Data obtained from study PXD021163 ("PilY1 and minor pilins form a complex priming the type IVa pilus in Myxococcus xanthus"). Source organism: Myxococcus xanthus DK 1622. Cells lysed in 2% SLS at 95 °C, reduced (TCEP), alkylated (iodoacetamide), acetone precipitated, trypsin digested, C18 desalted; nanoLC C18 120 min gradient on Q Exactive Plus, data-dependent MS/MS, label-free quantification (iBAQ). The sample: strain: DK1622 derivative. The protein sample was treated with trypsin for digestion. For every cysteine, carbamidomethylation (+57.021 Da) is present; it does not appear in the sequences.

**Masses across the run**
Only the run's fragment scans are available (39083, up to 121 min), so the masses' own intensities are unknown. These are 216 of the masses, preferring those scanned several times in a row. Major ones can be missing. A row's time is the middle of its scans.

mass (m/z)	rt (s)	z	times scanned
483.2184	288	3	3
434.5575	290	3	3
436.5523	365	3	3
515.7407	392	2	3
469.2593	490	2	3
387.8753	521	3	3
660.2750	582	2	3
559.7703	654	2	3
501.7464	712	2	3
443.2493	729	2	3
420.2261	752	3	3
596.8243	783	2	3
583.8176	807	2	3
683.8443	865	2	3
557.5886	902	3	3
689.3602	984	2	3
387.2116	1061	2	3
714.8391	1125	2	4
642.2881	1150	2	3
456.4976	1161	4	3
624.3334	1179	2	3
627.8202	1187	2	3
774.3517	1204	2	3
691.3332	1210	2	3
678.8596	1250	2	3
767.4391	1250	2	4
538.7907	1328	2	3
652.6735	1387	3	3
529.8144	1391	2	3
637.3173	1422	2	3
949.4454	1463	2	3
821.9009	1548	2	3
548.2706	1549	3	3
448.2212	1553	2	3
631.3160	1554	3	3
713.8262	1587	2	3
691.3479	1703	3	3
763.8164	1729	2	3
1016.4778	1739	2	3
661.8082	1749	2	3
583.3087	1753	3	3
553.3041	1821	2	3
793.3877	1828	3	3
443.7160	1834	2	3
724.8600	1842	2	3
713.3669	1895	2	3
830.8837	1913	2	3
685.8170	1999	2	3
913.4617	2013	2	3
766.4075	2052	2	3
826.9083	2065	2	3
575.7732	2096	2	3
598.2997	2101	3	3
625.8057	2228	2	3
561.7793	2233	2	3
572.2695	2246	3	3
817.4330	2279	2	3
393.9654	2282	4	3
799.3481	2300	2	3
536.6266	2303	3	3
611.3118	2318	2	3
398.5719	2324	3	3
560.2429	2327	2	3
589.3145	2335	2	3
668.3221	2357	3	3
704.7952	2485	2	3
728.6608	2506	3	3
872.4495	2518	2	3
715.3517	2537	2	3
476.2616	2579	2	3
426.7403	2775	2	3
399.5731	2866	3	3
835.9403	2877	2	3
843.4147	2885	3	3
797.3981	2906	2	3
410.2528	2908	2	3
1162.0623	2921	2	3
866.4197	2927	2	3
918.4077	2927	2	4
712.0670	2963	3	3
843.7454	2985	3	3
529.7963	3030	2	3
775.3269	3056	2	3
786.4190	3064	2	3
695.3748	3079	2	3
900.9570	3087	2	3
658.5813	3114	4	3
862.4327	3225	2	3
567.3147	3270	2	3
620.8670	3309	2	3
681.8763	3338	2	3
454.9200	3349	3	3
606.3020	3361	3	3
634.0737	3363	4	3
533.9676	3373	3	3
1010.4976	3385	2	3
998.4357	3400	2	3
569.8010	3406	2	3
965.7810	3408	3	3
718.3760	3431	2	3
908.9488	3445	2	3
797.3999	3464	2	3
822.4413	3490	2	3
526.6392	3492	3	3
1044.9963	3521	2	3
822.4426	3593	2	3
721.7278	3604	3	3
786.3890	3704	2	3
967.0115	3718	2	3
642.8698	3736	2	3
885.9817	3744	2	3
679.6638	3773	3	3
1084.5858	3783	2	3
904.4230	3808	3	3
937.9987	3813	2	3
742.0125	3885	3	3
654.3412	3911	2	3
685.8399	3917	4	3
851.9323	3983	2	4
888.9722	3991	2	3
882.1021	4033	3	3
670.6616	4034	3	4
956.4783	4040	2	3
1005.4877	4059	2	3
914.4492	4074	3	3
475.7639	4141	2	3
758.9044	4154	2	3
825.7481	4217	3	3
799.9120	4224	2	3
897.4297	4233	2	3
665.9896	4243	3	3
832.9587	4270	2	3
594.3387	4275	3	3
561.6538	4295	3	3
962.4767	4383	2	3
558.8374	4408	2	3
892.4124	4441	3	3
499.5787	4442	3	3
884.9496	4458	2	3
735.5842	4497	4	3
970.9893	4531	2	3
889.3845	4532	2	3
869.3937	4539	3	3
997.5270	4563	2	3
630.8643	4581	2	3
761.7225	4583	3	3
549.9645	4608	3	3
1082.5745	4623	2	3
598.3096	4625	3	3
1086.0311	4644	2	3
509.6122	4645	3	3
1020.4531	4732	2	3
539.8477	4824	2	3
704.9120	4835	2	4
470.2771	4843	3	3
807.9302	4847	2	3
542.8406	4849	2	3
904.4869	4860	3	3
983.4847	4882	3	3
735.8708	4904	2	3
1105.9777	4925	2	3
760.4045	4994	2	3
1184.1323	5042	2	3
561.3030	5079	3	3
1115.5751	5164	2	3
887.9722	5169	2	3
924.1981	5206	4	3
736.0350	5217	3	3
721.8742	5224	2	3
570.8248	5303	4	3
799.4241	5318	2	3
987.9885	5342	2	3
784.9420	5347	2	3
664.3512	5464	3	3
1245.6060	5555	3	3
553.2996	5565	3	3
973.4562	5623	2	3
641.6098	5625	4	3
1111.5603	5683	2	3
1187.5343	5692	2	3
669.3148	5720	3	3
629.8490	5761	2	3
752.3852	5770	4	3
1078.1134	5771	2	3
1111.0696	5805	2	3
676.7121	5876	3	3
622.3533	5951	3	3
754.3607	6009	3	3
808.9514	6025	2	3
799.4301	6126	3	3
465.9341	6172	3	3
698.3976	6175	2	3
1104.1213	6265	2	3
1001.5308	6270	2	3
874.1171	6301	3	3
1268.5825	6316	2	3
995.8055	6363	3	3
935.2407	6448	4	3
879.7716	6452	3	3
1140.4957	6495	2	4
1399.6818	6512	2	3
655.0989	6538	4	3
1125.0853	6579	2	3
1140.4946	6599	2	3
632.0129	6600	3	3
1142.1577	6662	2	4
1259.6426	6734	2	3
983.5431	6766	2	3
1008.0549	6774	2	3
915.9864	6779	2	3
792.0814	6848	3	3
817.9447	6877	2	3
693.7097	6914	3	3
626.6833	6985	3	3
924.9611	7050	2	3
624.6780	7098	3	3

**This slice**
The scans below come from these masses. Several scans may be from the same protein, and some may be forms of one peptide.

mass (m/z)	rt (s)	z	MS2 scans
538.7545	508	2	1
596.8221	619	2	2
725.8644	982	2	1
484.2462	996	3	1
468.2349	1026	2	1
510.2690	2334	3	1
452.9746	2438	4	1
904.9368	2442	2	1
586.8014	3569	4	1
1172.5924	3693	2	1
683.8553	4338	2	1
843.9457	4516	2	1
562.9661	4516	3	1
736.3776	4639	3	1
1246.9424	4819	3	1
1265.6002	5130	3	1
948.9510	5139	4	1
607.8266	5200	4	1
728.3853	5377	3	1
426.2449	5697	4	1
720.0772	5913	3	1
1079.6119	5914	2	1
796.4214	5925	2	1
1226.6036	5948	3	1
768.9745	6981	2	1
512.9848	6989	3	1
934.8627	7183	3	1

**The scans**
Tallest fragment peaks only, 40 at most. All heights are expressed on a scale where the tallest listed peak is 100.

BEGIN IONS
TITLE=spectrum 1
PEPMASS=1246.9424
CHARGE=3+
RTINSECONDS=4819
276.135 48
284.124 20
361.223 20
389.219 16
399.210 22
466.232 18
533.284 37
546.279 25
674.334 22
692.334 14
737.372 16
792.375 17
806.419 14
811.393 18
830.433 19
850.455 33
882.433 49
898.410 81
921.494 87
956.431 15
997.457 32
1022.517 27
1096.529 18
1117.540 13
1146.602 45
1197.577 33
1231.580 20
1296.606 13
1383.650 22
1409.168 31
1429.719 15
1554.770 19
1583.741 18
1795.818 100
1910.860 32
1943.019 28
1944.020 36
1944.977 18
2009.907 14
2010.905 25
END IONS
Match: AFGLPGGHLAPGAPADVTVVDPDAEWTVDAHQFHSR selected as M+1
Estimated confidence: 99%
Source protein: Dihydroorotase (pyrC, Q1D6L8)
Annotated peaks:
276.135: b3
284.124: internal-PAD
361.223: a4
389.219: b4
399.210: y3
533.284: internal-PGGHLA
546.279: y4
674.334: y5
692.334: y11++
737.372: b8
792.375: y13++
806.419: b18-H2O++
811.393: y6
850.455: b9
882.433: y7
898.410: y15++
921.494: b10
997.457: y8
1096.529: y9
1146.602: b13
1197.577: y10
1296.606: y23++
1383.650: y11
1409.168: y26++
1429.719: b16
1583.741: y13
1795.818: y15
1910.860: y16
1943.019: b21
1944.020: b21 iso1
2009.907: y17
2010.905: y17 iso1

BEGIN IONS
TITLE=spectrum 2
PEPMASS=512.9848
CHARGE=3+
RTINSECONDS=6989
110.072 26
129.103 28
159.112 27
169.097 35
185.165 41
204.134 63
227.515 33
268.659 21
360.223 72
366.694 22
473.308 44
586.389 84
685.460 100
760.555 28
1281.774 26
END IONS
Match: VSDIGPGLLVLLGVGK
Estimated confidence: 90%
Source protein: D-aminoacyl-tRNA deacylase (dtd, Q1DDE5)
Annotated peaks:
129.103: y1-H2O
159.112: a2
169.097: b2-H2O
204.134: y2
360.223: y4
473.308: y5
586.389: y6
685.460: y7

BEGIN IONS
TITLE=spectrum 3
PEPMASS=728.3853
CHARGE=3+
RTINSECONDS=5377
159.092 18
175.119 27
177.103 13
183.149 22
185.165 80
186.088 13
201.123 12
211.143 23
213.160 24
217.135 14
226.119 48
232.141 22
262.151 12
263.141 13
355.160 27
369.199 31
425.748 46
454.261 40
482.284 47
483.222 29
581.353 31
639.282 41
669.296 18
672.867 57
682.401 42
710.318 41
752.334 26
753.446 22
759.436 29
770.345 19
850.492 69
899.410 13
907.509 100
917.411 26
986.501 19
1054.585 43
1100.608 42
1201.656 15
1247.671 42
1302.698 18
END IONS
Match: LVPQEQWTFFGPATVLHGR
Estimated confidence: 99%
Source protein: Endonuclease III (nth, Q1D7M2)
Annotated peaks:
159.092: Imm-W
175.119: y1
185.165: a2
201.123: internal-TV
213.160: b2
226.119: internal-PQ
232.141: y2
355.160: internal-PQE
369.199: y3
425.748: y8++
454.261: y9++
482.284: y4
483.222: internal-PQEQ
581.353: y5
682.401: y6
753.446: y7
770.345: internal-PQEQWT
850.492: y8
907.509: y9
1054.585: y10
1201.656: y11
1302.698: y12

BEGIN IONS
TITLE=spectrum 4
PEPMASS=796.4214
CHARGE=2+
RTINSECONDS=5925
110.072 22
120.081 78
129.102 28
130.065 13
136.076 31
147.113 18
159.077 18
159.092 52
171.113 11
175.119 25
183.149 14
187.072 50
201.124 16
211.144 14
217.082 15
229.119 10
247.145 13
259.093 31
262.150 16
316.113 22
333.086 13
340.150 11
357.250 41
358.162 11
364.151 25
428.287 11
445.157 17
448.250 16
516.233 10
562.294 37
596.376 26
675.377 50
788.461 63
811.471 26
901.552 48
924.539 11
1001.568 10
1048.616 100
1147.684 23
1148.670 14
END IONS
Match: GEEEVFLLLNSVSR
Estimated confidence: 99%
Source protein: Holliday junction branch migration complex subunit RuvA (ruvA, Q1D2J5)
Annotated peaks:
120.081: Imm-F
159.077: a2
175.119: y1
187.072: b2
201.124: internal-EV-CO
229.119: internal-EV
247.145: internal-VF
259.093: internal-EE
262.150: y2
316.113: b3
340.150: internal-EEV-H2O
358.162: internal-EEV
445.157: b4
448.250: y4
562.294: y5
675.377: y6
788.461: y7
901.552: y8
1048.616: y9
1147.684: y10

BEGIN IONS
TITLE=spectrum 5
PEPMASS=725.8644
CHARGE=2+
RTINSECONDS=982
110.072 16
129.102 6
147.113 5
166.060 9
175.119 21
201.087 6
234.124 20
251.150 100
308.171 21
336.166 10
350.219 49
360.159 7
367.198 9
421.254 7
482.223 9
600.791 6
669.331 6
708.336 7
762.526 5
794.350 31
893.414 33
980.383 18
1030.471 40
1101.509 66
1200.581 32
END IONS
Match: LHVAHVSCEGSVR
Estimated confidence: 99%
Source protein: Dihydroorotase (pyrC, Q1D6L8)
Annotated peaks:
110.072: Imm-H
175.119: y1
251.150: b2
308.171: internal-HVA
350.219: b3
421.254: b4
600.791: y11++
669.331: y12++
794.350: y7
893.414: y8
1030.471: y9
1101.509: y10
1200.581: y11

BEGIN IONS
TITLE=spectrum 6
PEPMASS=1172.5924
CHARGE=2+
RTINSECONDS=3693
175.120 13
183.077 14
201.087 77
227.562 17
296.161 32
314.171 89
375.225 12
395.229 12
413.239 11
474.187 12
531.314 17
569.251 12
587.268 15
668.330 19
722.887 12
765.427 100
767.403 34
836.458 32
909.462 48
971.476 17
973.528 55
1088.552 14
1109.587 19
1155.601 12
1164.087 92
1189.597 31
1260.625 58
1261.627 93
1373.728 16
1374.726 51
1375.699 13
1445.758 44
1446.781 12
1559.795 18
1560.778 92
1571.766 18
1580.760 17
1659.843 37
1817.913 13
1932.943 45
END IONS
Match: EALVDGTVDAIATDHAPHGVLDK
Estimated confidence: 99%
Source protein: Dihydroorotase (pyrC, Q1D6L8)
Annotated peaks:
183.077: b2-H2O
201.087: b2
296.161: b3-H2O
314.171: b3
375.225: y3
395.229: b4-H2O
413.239: b4
531.314: y5
668.330: b7-H2O
722.887: y14++
765.427: y7
767.403: b8-H2O
836.458: y8
971.476: b10
973.528: y9
1088.552: y10
1155.601: b12
1164.087: p-NH3++
1189.597: y11
1260.625: y12
1373.728: y13
1559.795: y15

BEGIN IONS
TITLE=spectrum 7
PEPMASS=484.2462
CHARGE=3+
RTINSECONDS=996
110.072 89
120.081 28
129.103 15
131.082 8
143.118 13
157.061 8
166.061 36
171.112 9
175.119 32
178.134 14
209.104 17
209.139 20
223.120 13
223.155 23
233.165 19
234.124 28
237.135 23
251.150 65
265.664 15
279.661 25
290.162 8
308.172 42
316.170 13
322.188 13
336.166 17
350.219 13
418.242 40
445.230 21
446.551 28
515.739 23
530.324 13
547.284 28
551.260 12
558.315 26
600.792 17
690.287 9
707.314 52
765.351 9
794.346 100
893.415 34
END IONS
The same neutral mass as scan 5, in a different charge state and at about the same time. Recurring here: that scan's b2, b3, y1, y7, y8 and y11++.
Match: LHVAHVSCEGSVR
Estimated confidence: 99%
Source protein: Dihydroorotase (pyrC, Q1D6L8)
Annotated peaks:
110.072: Imm-H
143.118: internal-VA-CO
171.112: internal-VA
175.119: y1
209.104: internal-AH
209.139: internal-HV-CO
223.155: a2
237.135: internal-HV
251.150: b2
279.661: b5++
308.172: internal-HVA
350.219: b3
418.242: y4
445.230: internal-HVAH
446.551: y12+++
515.739: y9++
530.324: a5
547.284: y5
551.260: y10++
558.315: b5
600.792: y11++
690.287: y6-NH3
707.314: y6
794.346: y7
893.415: y8

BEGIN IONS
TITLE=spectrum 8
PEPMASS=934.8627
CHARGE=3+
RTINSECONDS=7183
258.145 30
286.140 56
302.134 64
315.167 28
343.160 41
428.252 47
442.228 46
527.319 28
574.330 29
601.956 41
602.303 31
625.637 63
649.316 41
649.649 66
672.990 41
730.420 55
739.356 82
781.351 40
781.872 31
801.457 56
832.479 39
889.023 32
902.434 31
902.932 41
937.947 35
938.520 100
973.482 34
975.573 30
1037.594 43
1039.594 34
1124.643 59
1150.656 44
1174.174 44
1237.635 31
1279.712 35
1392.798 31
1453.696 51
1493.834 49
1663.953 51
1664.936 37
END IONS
Match: GIN(+0.98)GIVGLETALGLTLELVHAGVLTANR
Estimated confidence: 95%
Source protein: Dihydroorotase (pyrC, Q1D6L8)
Annotated peaks:
258.145: a3
286.140: b3
302.134: internal-ETA
315.167: a4
343.160: b4
574.330: y5
730.420: y7
801.457: y8
832.479: y16++
889.023: y17++
938.520: y9
1037.594: y10
1039.594: y20++
1124.643: y22++
1150.656: y11
1174.174: y23++
1279.712: y12
1392.798: y13
1493.834: y14
1663.953: y16

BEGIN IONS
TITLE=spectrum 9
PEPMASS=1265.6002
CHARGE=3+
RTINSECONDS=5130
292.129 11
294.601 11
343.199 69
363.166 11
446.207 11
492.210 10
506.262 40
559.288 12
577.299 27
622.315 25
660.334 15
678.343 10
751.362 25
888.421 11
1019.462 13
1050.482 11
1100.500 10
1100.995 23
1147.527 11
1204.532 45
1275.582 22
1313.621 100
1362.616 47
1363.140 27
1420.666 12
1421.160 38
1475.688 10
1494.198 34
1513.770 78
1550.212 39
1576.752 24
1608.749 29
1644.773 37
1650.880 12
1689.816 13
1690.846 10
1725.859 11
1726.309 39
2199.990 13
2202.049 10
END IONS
Match: TLQYATQFDVPVMVHEEDLTLSAGGAMHEGTTSTR selected as M+2
Estimated confidence: 95%
Source protein: Dihydroorotase (pyrC, Q1D6L8)
Annotated peaks:
292.129: internal-QY
343.199: b3
363.166: internal-QYA
492.210: internal-TQFD
506.262: b4
559.288: b5-H2O
577.299: b5
622.315: y6
660.334: b6-H2O
678.343: b6
751.362: y7
888.421: y8
1019.462: y9
1050.482: b9-H2O
1100.500: y21++
1100.995: y21++ iso1
1147.527: y11
1204.532: y12
1275.582: y13
1313.621: y25++
1362.616: y14
1363.140: y26++
1420.666: y27++
1421.160: y27++ iso1
1475.688: y15
1494.198: y28++
1576.752: y16
1608.749: y30++
1689.816: y17
2199.990: y21

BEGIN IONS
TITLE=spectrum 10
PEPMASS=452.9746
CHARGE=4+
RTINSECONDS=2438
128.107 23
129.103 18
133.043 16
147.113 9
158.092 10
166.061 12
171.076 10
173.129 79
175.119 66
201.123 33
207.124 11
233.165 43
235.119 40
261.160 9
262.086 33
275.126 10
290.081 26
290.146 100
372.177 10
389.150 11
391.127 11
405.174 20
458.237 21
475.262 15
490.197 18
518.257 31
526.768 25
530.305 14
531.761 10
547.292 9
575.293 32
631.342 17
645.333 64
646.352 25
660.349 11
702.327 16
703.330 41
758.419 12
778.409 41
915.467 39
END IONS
Match: VTCEVAPHHFILDDR
Estimated confidence: 99%
Source protein: Dihydroorotase (pyrC, Q1D6L8)
Annotated peaks:
133.043: Imm-C(cam)
158.092: y1-NH3
173.129: a2
175.119: y1
201.123: b2
207.124: internal-PH-CO
233.165: internal-FI-CO
235.119: internal-PH
261.160: internal-FI
262.086: internal-TC
275.126: internal-HH
290.081: internal-CE
290.146: y2
372.177: internal-PHH
389.150: internal-CEV
391.127: internal-TCE
405.174: y3
458.237: y7++
490.197: b4
518.257: y4
526.768: y8++
575.293: y9++
631.342: y5
660.349: y11++
778.409: y6
915.467: y7

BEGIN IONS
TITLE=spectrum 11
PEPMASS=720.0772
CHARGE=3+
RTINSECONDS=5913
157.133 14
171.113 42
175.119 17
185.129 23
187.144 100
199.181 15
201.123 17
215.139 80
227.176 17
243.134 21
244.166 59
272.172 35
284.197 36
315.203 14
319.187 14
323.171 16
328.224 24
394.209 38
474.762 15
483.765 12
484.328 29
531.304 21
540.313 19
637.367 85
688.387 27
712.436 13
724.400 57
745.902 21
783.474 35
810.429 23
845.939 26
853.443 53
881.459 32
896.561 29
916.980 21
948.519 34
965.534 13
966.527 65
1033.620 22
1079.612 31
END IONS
Match: VALVNDGPVTLLLESPGPAAPK
Estimated confidence: 99%
Source protein: D-aminoacyl-tRNA deacylase (dtd, Q1DDE5)
Annotated peaks:
157.133: internal-AL-CO
171.113: b2
185.129: internal-AL
187.144: internal-TL-CO
199.181: internal-LL-CO
201.123: internal-VT
215.139: internal-TL
227.176: internal-LL
243.134: internal-LE
244.166: y2
284.197: b3
315.203: y3
319.187: y7++
323.171: internal-PGPA
328.224: internal-TLL
394.209: internal-PGPAA
474.762: y10-H2O++
483.765: y10++
531.304: y11-H2O++
540.313: y6
637.367: y7
724.400: y8
853.443: y9
948.519: b10-H2O
966.527: b10
1079.612: b11

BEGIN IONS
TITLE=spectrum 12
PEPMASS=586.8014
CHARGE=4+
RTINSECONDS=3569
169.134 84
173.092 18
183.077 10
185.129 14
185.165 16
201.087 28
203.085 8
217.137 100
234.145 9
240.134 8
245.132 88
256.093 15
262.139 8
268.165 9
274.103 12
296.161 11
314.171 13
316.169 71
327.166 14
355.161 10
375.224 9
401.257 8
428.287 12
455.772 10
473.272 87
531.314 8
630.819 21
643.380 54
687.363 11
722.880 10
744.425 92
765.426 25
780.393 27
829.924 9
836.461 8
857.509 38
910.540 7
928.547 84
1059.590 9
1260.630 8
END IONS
The same neutral mass as scan 6, in a different charge state, but 2 min earlier. The peaks in common include scan 6's b2, b3, y3, y5, y7, y8, y12 and y14++.
Match: EALVDGTVDAIATDHAPHGVLDK
Estimated confidence: 99%
Source protein: Dihydroorotase (pyrC, Q1D6L8)
Annotated peaks:
173.092: a2
183.077: b2-H2O
201.087: b2
256.093: internal-DGT-H2O
262.139: y2
274.103: internal-DGT
296.161: b3-H2O
314.171: b3
375.224: y3
531.314: y5
630.819: y12++
687.363: y13++
722.880: y14++
765.426: y7
780.393: y15++
829.924: y16++
836.461: y8
1260.630: y12
Likely interfering peptide: LMALTGLPAASK [z=2] - y2 234.145, b2 245.132, b3 316.169, y5 473.272, y7 643.380, y8 744.425, y9 857.509, y10 928.547, y11 1059.590

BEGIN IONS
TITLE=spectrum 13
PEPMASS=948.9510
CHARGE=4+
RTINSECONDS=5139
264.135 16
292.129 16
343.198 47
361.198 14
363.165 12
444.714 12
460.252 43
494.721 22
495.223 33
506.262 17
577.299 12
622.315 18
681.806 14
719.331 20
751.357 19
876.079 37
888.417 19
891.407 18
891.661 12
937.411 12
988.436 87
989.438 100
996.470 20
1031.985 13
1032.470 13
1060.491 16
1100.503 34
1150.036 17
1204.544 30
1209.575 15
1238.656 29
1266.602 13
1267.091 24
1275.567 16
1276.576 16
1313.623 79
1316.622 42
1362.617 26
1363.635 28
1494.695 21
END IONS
Match: TLQYATQFDVPVMVHEEDLTLSAGGAMHEGTTSTR
Estimated confidence: 90%
Source protein: Dihydroorotase (pyrC, Q1D6L8)
Annotated peaks:
264.135: internal-QY-CO
292.129: internal-QY
343.198: b3
363.165: internal-QYA
444.714: y8++
495.223: internal-VHEE
506.262: b4
577.299: b5
622.315: y6
681.806: y14++
751.357: y7
876.079: y25+++
888.417: y8
996.470: y28+++
1031.985: y20++
1100.503: y21++
1150.036: y22++
1204.544: y12
1275.567: y13
1276.576: y13 iso1
1313.623: y25++
1362.617: y14

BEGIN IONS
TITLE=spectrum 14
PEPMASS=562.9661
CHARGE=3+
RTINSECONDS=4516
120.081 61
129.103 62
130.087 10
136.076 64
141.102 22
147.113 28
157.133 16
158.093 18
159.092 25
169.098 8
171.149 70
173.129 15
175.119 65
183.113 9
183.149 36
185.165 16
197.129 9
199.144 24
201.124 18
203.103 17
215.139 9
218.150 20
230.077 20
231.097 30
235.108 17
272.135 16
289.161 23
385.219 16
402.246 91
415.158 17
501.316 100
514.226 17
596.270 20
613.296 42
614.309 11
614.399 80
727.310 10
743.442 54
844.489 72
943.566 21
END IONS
Match: VVNDNAMVTELVLNR
Estimated confidence: 99%
Source protein: Dihydroorotase (pyrC, Q1D6L8)
Annotated peaks:
158.093: y1-NH3
171.149: a2
173.129: internal-VT-CO
175.119: y1
183.113: internal-VT-H2O
199.144: b2
201.124: internal-VT
203.103: internal-TE-CO
230.077: internal-ND
231.097: internal-TE
272.135: y2-NH3
289.161: y2
385.219: y3-NH3
402.246: y3
415.158: internal-NDNA
501.316: y4
596.270: b6-NH3
613.296: b6
614.399: y5
727.310: b7-NH3
743.442: y6
844.489: y7
943.566: y8

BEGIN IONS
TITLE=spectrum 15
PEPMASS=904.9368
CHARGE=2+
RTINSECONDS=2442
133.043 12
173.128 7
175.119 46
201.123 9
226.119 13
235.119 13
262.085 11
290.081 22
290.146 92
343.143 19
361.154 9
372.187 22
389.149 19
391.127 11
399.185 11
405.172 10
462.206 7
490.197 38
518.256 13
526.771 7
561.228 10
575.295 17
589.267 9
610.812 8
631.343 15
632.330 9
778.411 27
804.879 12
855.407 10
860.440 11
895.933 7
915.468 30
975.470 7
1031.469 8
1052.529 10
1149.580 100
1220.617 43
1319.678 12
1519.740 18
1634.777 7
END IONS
The same neutral mass as scan 10, in a different charge state and at about the same time. Recurring here: scan 10's y2, y3, y4, y5, y6, y7, y8++ and y9++.
Match: VTCEVAPHHFILDDR
Estimated confidence: 90%
Source protein: Dihydroorotase (pyrC, Q1D6L8)
Annotated peaks:
133.043: Imm-C(cam)
173.128: a2
175.119: y1
201.123: b2
235.119: internal-PH
262.085: internal-TC
290.081: internal-CE
290.146: y2
343.143: b3-H2O
361.154: b3
389.149: internal-CEV
391.127: internal-TCE
405.172: y3
462.206: a4
490.197: b4
518.256: y4
526.771: y8++
575.295: y9++
589.267: b5
610.812: y10++
631.343: y5
632.330: internal-PHHFI
778.411: y6
804.879: y13++
855.407: y14++
895.933: p-H2O++
915.468: y7
1031.469: b9
1052.529: y8
1149.580: y9
1220.617: y10
1319.678: y11
1519.740: b13
1634.777: b14

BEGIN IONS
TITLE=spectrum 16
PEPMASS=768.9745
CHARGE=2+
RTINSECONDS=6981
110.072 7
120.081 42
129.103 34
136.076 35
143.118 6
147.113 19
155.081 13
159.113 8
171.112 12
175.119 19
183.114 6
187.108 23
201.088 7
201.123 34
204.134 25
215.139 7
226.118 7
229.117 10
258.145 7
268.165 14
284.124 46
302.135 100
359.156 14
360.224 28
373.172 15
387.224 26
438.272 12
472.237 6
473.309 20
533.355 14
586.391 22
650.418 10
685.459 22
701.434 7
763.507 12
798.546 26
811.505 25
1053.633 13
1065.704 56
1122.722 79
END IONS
The same neutral mass as scan 2, at another charge and at about the same time. Recurring here: that scan's y2, y4, y5, y6 and y7.
Match: VSDIGPGLLVLLGVGK
Estimated confidence: 99%
Source protein: D-aminoacyl-tRNA deacylase (dtd, Q1DDE5)
Annotated peaks:
129.103: y1-H2O
143.118: internal-IG-CO
147.113: y1
155.081: internal-GP
159.113: a2
171.112: internal-IG
187.108: b2
201.123: internal-DI-CO
204.134: y2
229.117: internal-DI
268.165: internal-IGP
284.124: b3-H2O
302.135: b3
360.224: y4
373.172: internal-SDIG
472.237: b5
473.309: y5
533.355: y11++
586.391: y6
685.459: y7
798.546: y8
1065.704: y11
1122.722: y12

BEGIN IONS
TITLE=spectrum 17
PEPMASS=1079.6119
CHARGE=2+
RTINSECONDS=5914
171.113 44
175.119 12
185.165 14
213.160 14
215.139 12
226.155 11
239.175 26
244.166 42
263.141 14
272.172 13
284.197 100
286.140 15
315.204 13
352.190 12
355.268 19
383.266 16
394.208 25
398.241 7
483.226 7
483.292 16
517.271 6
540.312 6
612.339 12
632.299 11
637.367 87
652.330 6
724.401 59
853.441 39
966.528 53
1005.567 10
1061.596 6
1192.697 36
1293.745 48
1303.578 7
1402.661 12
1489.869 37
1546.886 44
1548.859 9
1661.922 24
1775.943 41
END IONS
Same neutral mass as scan 11, in a different charge state and at about the same time. Shared peaks include scan 11's b3, b10, y2, y3, y6, y7, y8 and y9.
Match: VALVNDGPVTLLLESPGPAAPK
Estimated confidence: 99%
Source protein: D-aminoacyl-tRNA deacylase (dtd, Q1DDE5)
Annotated peaks:
171.113: b2
185.165: internal-LV-CO
213.160: internal-LV
215.139: internal-TL
226.155: y2-H2O
244.166: y2
284.197: b3
315.204: y3
355.268: a4
383.266: b4
394.208: internal-PGPAA
398.241: internal-ALVN
483.292: y5
540.312: y6
612.339: b6
637.367: y7
652.330: b7-NH3
724.401: y8
853.441: y9
966.528: b10
1061.596: b11-H2O
1192.697: b12
1293.745: y13
1489.869: y15
1546.886: y16
1661.922: y17
1775.943: y18

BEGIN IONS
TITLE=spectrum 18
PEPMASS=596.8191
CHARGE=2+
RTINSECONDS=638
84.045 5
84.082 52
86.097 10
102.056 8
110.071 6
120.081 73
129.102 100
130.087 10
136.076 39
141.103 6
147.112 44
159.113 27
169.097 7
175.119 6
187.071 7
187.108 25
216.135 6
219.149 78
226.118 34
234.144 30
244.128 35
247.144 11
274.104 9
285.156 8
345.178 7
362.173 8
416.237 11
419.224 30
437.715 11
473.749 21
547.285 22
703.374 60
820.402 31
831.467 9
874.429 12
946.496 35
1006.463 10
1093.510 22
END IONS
Match: VFDKGQVGQSK
Estimated confidence: 99%
Source protein: Dihydroorotase (pyrC, Q1D6L8)
Annotated peaks:
84.045: Imm-Q-NH3
84.082: Imm-K-NH3
120.081: Imm-F
129.102: y1-H2O
130.087: y1-NH3
147.112: y1
216.135: y2-H2O
219.149: a2
234.144: y2
244.128: internal-DK
247.144: b2
285.156: internal-GQV
345.178: y3-NH3
362.173: b3
416.237: y8++
419.224: y4
473.749: y9++
547.285: b5
703.374: y7
831.467: y8
946.496: y9

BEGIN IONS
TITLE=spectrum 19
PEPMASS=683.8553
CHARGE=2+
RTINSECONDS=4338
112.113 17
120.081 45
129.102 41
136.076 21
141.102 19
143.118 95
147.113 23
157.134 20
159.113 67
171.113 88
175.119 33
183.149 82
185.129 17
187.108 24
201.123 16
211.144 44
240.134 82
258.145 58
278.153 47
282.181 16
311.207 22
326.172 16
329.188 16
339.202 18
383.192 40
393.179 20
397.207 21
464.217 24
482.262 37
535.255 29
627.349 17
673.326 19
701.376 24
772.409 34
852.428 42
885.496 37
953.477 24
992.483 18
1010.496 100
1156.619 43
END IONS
Match: GLSVGTGIFAADMK
Estimated confidence: 99%
Source protein: D-aminoacyl-tRNA deacylase (dtd, Q1DDE5)
Annotated peaks:
120.081: Imm-F
129.102: y1-H2O
143.118: a2
147.113: y1
159.113: internal-SV-CO
171.113: b2
187.108: internal-SV
201.123: internal-LS
240.134: b3-H2O
258.145: b3
278.153: y2
339.202: b4-H2O
393.179: y3
464.217: y4
535.255: y5
852.428: y8
953.477: y9
992.483: y10-H2O
1010.496: y10

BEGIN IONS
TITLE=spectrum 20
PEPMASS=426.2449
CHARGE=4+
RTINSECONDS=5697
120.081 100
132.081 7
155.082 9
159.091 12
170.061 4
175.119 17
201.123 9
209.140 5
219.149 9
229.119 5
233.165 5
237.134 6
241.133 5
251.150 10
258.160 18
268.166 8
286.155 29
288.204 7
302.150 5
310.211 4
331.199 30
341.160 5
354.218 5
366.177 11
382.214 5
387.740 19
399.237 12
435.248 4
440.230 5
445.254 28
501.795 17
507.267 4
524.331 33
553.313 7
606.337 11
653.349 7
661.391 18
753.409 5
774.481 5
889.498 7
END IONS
Match: WVLPGFIDLHVHLR
Estimated confidence: 99%
Source protein: Dihydroorotase (pyrC, Q1D6L8)
Annotated peaks:
120.081: Imm-F
155.082: internal-PG
159.091: Imm-W
175.119: y1
201.123: internal-ID-CO
209.140: internal-HV-CO
229.119: internal-ID
237.134: internal-HV
251.150: internal-LH
258.160: a2
268.166: internal-LPG
286.155: b2
288.204: y2
302.150: internal-PGF
310.211: internal-VLP
331.199: y5++
366.177: internal-DLH
387.740: y6++
399.237: b3
435.248: y11+++
445.254: y7++
501.795: y8++
524.331: y4
553.313: b5
661.391: y5
774.481: y6
889.498: y7

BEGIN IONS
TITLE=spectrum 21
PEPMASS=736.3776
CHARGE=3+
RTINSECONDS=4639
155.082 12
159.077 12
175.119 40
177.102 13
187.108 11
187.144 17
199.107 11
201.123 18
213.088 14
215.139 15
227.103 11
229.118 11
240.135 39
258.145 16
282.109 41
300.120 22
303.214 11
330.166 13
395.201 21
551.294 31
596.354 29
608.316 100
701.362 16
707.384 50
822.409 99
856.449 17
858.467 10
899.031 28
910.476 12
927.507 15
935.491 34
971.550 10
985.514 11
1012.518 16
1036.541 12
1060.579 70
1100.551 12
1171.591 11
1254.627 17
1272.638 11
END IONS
Match: GTVLEKDLEDATIDVGGVGYR
Estimated confidence: 99%
Source protein: Holliday junction branch migration complex subunit RuvA (ruvA, Q1D2J5)
Annotated peaks:
159.077: b2
175.119: y1
187.144: internal-TI-CO
201.123: internal-TV
215.139: internal-TI
229.118: internal-DL
240.135: b3-H2O
258.145: b3
330.166: internal-TID
395.201: y3
551.294: y5
608.316: y6
707.384: y7
822.409: y8
935.491: y9
985.514: b9
1036.541: y10
1100.551: b10
1171.591: b11
1254.627: b12-H2O
1272.638: b12

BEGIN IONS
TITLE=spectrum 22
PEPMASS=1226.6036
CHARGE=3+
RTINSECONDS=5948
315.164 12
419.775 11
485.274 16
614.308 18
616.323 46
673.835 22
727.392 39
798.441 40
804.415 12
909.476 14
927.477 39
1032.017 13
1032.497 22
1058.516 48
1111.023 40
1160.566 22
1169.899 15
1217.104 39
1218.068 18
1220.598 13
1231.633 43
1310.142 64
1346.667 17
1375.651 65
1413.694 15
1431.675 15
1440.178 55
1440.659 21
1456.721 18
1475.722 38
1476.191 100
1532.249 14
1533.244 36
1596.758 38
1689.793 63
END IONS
Match: GLKGEELAEMGELVSAGCVAITDDGRPVMNASLMR selected as M+1
Estimated confidence: 90%
Source protein: Dihydroorotase (pyrC, Q1D6L8)
Annotated peaks:
315.164: internal-KGE
485.274: b5
614.308: b6
616.323: y11++
673.835: y12++
727.392: b7
798.441: b8
909.476: b9-H2O
927.477: b9
1058.516: b10
1111.023: y21++
1160.566: y22++
1217.104: y23++
1220.598: p-NH3+++
1231.633: y11
1310.142: y25++
1346.667: y12
1375.651: y26++
1431.675: y27-NH3++
1440.178: y27++
1456.721: b14
1475.722: y28++
1532.249: y29++
1596.758: y30++
1689.793: y32++

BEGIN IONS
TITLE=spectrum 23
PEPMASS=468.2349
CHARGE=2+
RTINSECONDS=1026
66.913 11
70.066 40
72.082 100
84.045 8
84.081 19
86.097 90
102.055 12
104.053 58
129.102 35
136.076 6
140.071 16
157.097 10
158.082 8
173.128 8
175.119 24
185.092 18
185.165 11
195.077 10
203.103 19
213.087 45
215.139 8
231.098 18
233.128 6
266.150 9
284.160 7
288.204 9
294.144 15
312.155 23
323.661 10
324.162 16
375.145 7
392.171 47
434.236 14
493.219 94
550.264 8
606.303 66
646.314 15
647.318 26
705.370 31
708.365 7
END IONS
Match: ETVLTGCR
Estimated confidence: 99%
Source protein: Dihydroorotase (pyrC, Q1D6L8)
Annotated peaks:
72.082: Imm-V
84.045: Imm-E-H2O
86.097: Imm-L/I
102.055: a1
175.119: y1
203.103: a2
213.087: b2-H2O
215.139: internal-LT
231.098: b2
312.155: b3-H2O
375.145: y3-NH3
392.171: y3
493.219: y4
606.303: y5
705.370: y6

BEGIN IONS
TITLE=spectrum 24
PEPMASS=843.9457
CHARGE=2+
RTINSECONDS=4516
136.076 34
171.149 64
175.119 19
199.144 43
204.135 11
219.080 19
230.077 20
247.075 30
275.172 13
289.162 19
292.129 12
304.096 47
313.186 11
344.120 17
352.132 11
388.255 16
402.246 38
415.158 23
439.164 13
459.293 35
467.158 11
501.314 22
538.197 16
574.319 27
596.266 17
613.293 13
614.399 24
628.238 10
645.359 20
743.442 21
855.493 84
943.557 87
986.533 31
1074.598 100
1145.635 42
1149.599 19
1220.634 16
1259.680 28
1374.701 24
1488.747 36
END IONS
The same neutral mass as scan 14, in a different charge state and at about the same time. Shared peaks include scan 14's b6, y1, y2, y3, y4, y5, y6 and y8.
Match: VVNDNAMVTELVLNR
Estimated confidence: 99%
Source protein: Dihydroorotase (pyrC, Q1D6L8)
Annotated peaks:
171.149: a2
175.119: y1
199.144: b2
230.077: internal-ND
289.162: y2
313.186: b3
344.120: internal-NDN
402.246: y3
415.158: internal-NDNA
501.314: y4
596.266: b6-NH3
613.293: b6
614.399: y5
743.442: y6
943.557: y8
1074.598: y9
1145.635: y10
1259.680: y11
1374.701: y12
1488.747: y13
Likely interfering peptide: DMGYAYMPIADALAGK [z=2] - y2 204.135, b2 247.075, y3 275.172, b3 304.096, y4 388.255, y5 459.293, b4 467.158, b5 538.197, y6 574.319, y7 645.359, y9 855.493, y10 986.533, y11 1149.599, y12 1220.634

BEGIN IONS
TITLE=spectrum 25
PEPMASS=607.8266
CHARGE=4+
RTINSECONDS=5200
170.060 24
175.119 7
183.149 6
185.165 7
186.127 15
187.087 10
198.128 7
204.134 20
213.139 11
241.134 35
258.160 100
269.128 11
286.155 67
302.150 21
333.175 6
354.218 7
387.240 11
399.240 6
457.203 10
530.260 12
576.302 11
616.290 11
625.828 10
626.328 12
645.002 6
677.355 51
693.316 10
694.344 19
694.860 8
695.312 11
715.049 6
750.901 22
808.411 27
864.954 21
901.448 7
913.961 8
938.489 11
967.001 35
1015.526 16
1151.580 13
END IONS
Against scan 20, the neutral mass is about 726.33 Da heavier. Recurring here: scan 20's b2 and b3. Moved by the same mass, divided by the ion's charge: that scan's y6++ to 750.901 (y13++ here), y7++ to 808.411 (y14++ here), y8++ to 864.954 (y15++ here), y11+++ to 677.355 (y18+++ here).
Match: WVLPGFIDLHVHLREPGEEGK
Estimated confidence: 99%
Source protein: Dihydroorotase (pyrC, Q1D6L8)
Annotated peaks:
204.134: y2
258.160: a2
286.155: b2
302.150: internal-PGF
333.175: y3
399.240: b3
530.260: internal-PGFID
616.290: y6
625.828: y11++
626.328: y11++ iso1
645.002: y17+++
677.355: y18+++
715.049: y19+++
750.901: y13++
808.411: y14++
864.954: y15++
938.489: y16++
967.001: y17++
1015.526: y18++
1151.580: y10

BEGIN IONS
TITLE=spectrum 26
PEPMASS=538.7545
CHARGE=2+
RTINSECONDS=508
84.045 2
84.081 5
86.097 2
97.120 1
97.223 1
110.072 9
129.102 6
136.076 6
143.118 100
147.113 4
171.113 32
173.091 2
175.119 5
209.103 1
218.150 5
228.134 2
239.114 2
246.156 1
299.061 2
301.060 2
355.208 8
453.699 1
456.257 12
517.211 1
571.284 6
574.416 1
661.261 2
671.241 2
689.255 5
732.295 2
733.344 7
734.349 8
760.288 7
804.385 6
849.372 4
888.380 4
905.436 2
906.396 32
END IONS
Match: AVGDYDTHAK
Estimated confidence: 99%
Source protein: Dihydroorotase (pyrC, Q1D6L8)
Annotated peaks:
84.081: Imm-K-NH3
110.072: Imm-H
129.102: y1-H2O
136.076: Imm-Y
143.118: a2
147.113: y1
171.113: b2
209.103: internal-HA
218.150: y2
228.134: b3
239.114: internal-TH
355.208: y3
453.699: y8++
456.257: y4
571.284: y5
734.349: y6
849.372: y7
888.380: y8-H2O
906.396: y8

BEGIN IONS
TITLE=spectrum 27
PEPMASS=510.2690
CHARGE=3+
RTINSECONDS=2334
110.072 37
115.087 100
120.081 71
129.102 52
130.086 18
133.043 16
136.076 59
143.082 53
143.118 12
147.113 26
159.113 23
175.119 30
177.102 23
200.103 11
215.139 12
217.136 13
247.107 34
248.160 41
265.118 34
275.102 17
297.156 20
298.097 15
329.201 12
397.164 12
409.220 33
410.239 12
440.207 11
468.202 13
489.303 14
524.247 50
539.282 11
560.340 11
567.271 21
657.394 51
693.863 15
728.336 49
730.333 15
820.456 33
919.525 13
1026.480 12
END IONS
Match: AAGLCHVYPAGAITK
Estimated confidence: 99%
Source protein: Dihydroorotase (pyrC, Q1D6L8)
Annotated peaks:
110.072: Imm-H
115.087: a2
129.102: y1-H2O
130.086: y1-NH3
133.043: Imm-C(cam)
136.076: Imm-Y
143.082: b2
147.113: y1
200.103: b3
215.139: internal-IT
248.160: y2
297.156: internal-PAGA
298.097: internal-CH
329.201: y7++
397.164: internal-CHV
410.239: internal-PAGAI
468.202: internal-GLCH
489.303: y5
560.340: y6
657.394: y7
693.863: y13++
820.456: y8
919.525: y9

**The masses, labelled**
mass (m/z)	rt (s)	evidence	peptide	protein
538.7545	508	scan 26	AVGDYDTHAK	pyrC
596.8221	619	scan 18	VFDKGQVGQSK	pyrC
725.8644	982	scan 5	LHVAHVSCEGSVR	pyrC
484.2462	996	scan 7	LHVAHVSCEGSVR	pyrC
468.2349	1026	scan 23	ETVLTGCR	pyrC
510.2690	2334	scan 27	AAGLCHVYPAGAITK	pyrC
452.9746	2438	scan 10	VTCEVAPHHFILDDR	pyrC
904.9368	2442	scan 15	VTCEVAPHHFILDDR	pyrC
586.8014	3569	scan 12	EALVDGTVDAIATDHAPHGVLDK	pyrC
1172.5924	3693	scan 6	EALVDGTVDAIATDHAPHGVLDK	pyrC
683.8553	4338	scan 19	GLSVGTGIFAADMK	dtd
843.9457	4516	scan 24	VVNDNAMVTELVLNR	pyrC
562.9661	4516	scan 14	VVNDNAMVTELVLNR	pyrC
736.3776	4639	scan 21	GTVLEKDLEDATIDVGGVGYR	ruvA
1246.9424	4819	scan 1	AFGLPGGHLAPGAPADVTVVDPDAEWTVDAHQFHSR selected as M+1	pyrC
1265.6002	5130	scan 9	TLQYATQFDVPVMVHEEDLTLSAGGAMHEGTTSTR selected as M+2	pyrC
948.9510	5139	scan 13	TLQYATQFDVPVMVHEEDLTLSAGGAMHEGTTSTR	pyrC
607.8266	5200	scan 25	WVLPGFIDLHVHLREPGEEGK	pyrC
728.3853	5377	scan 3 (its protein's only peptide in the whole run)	LVPQEQWTFFGPATVLHGR	nth (rests on one peptide)
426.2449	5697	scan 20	WVLPGFIDLHVHLR	pyrC
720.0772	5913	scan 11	VALVNDGPVTLLLESPGPAAPK	dtd
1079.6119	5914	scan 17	VALVNDGPVTLLLESPGPAAPK	dtd
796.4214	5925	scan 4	GEEEVFLLLNSVSR	ruvA
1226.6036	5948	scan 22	GLKGEELAEMGELVSAGCVAITDDGRPVMNASLMR selected as M+1	pyrC
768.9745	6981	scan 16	VSDIGPGLLVLLGVGK	dtd
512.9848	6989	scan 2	VSDIGPGLLVLLGVGK	dtd
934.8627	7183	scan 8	GIN(+0.98)GIVGLETALGLTLELVHAGVLTANR	pyrC

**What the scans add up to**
- Scans 1, 5, 6, 7, 8, 9, 10, 12, 13, 14, 15, 18, 20, 22, 23, 24, 25, 26 and 27: 14 peptides of Dihydroorotase (pyrC, Q1D6L8). These scans cover residues 55-83, 101-115, 118-167, 169-203, 232-244, 256-280, 296-318, 325-352, 364-399 and 424-434 of its 437 residues.
- Scans 2, 11, 16, 17 and 19: 3 peptides of D-aminoacyl-tRNA deacylase (dtd, Q1DDE5). These scans cover residues 20-35 and 117-152 of its 153 residues.
- Scans 4 and 21: 2 peptides of Holliday junction branch migration complex subunit RuvA (ruvA, Q1D2J5). These scans cover residues 7-27 and 67-80 of its 202 residues.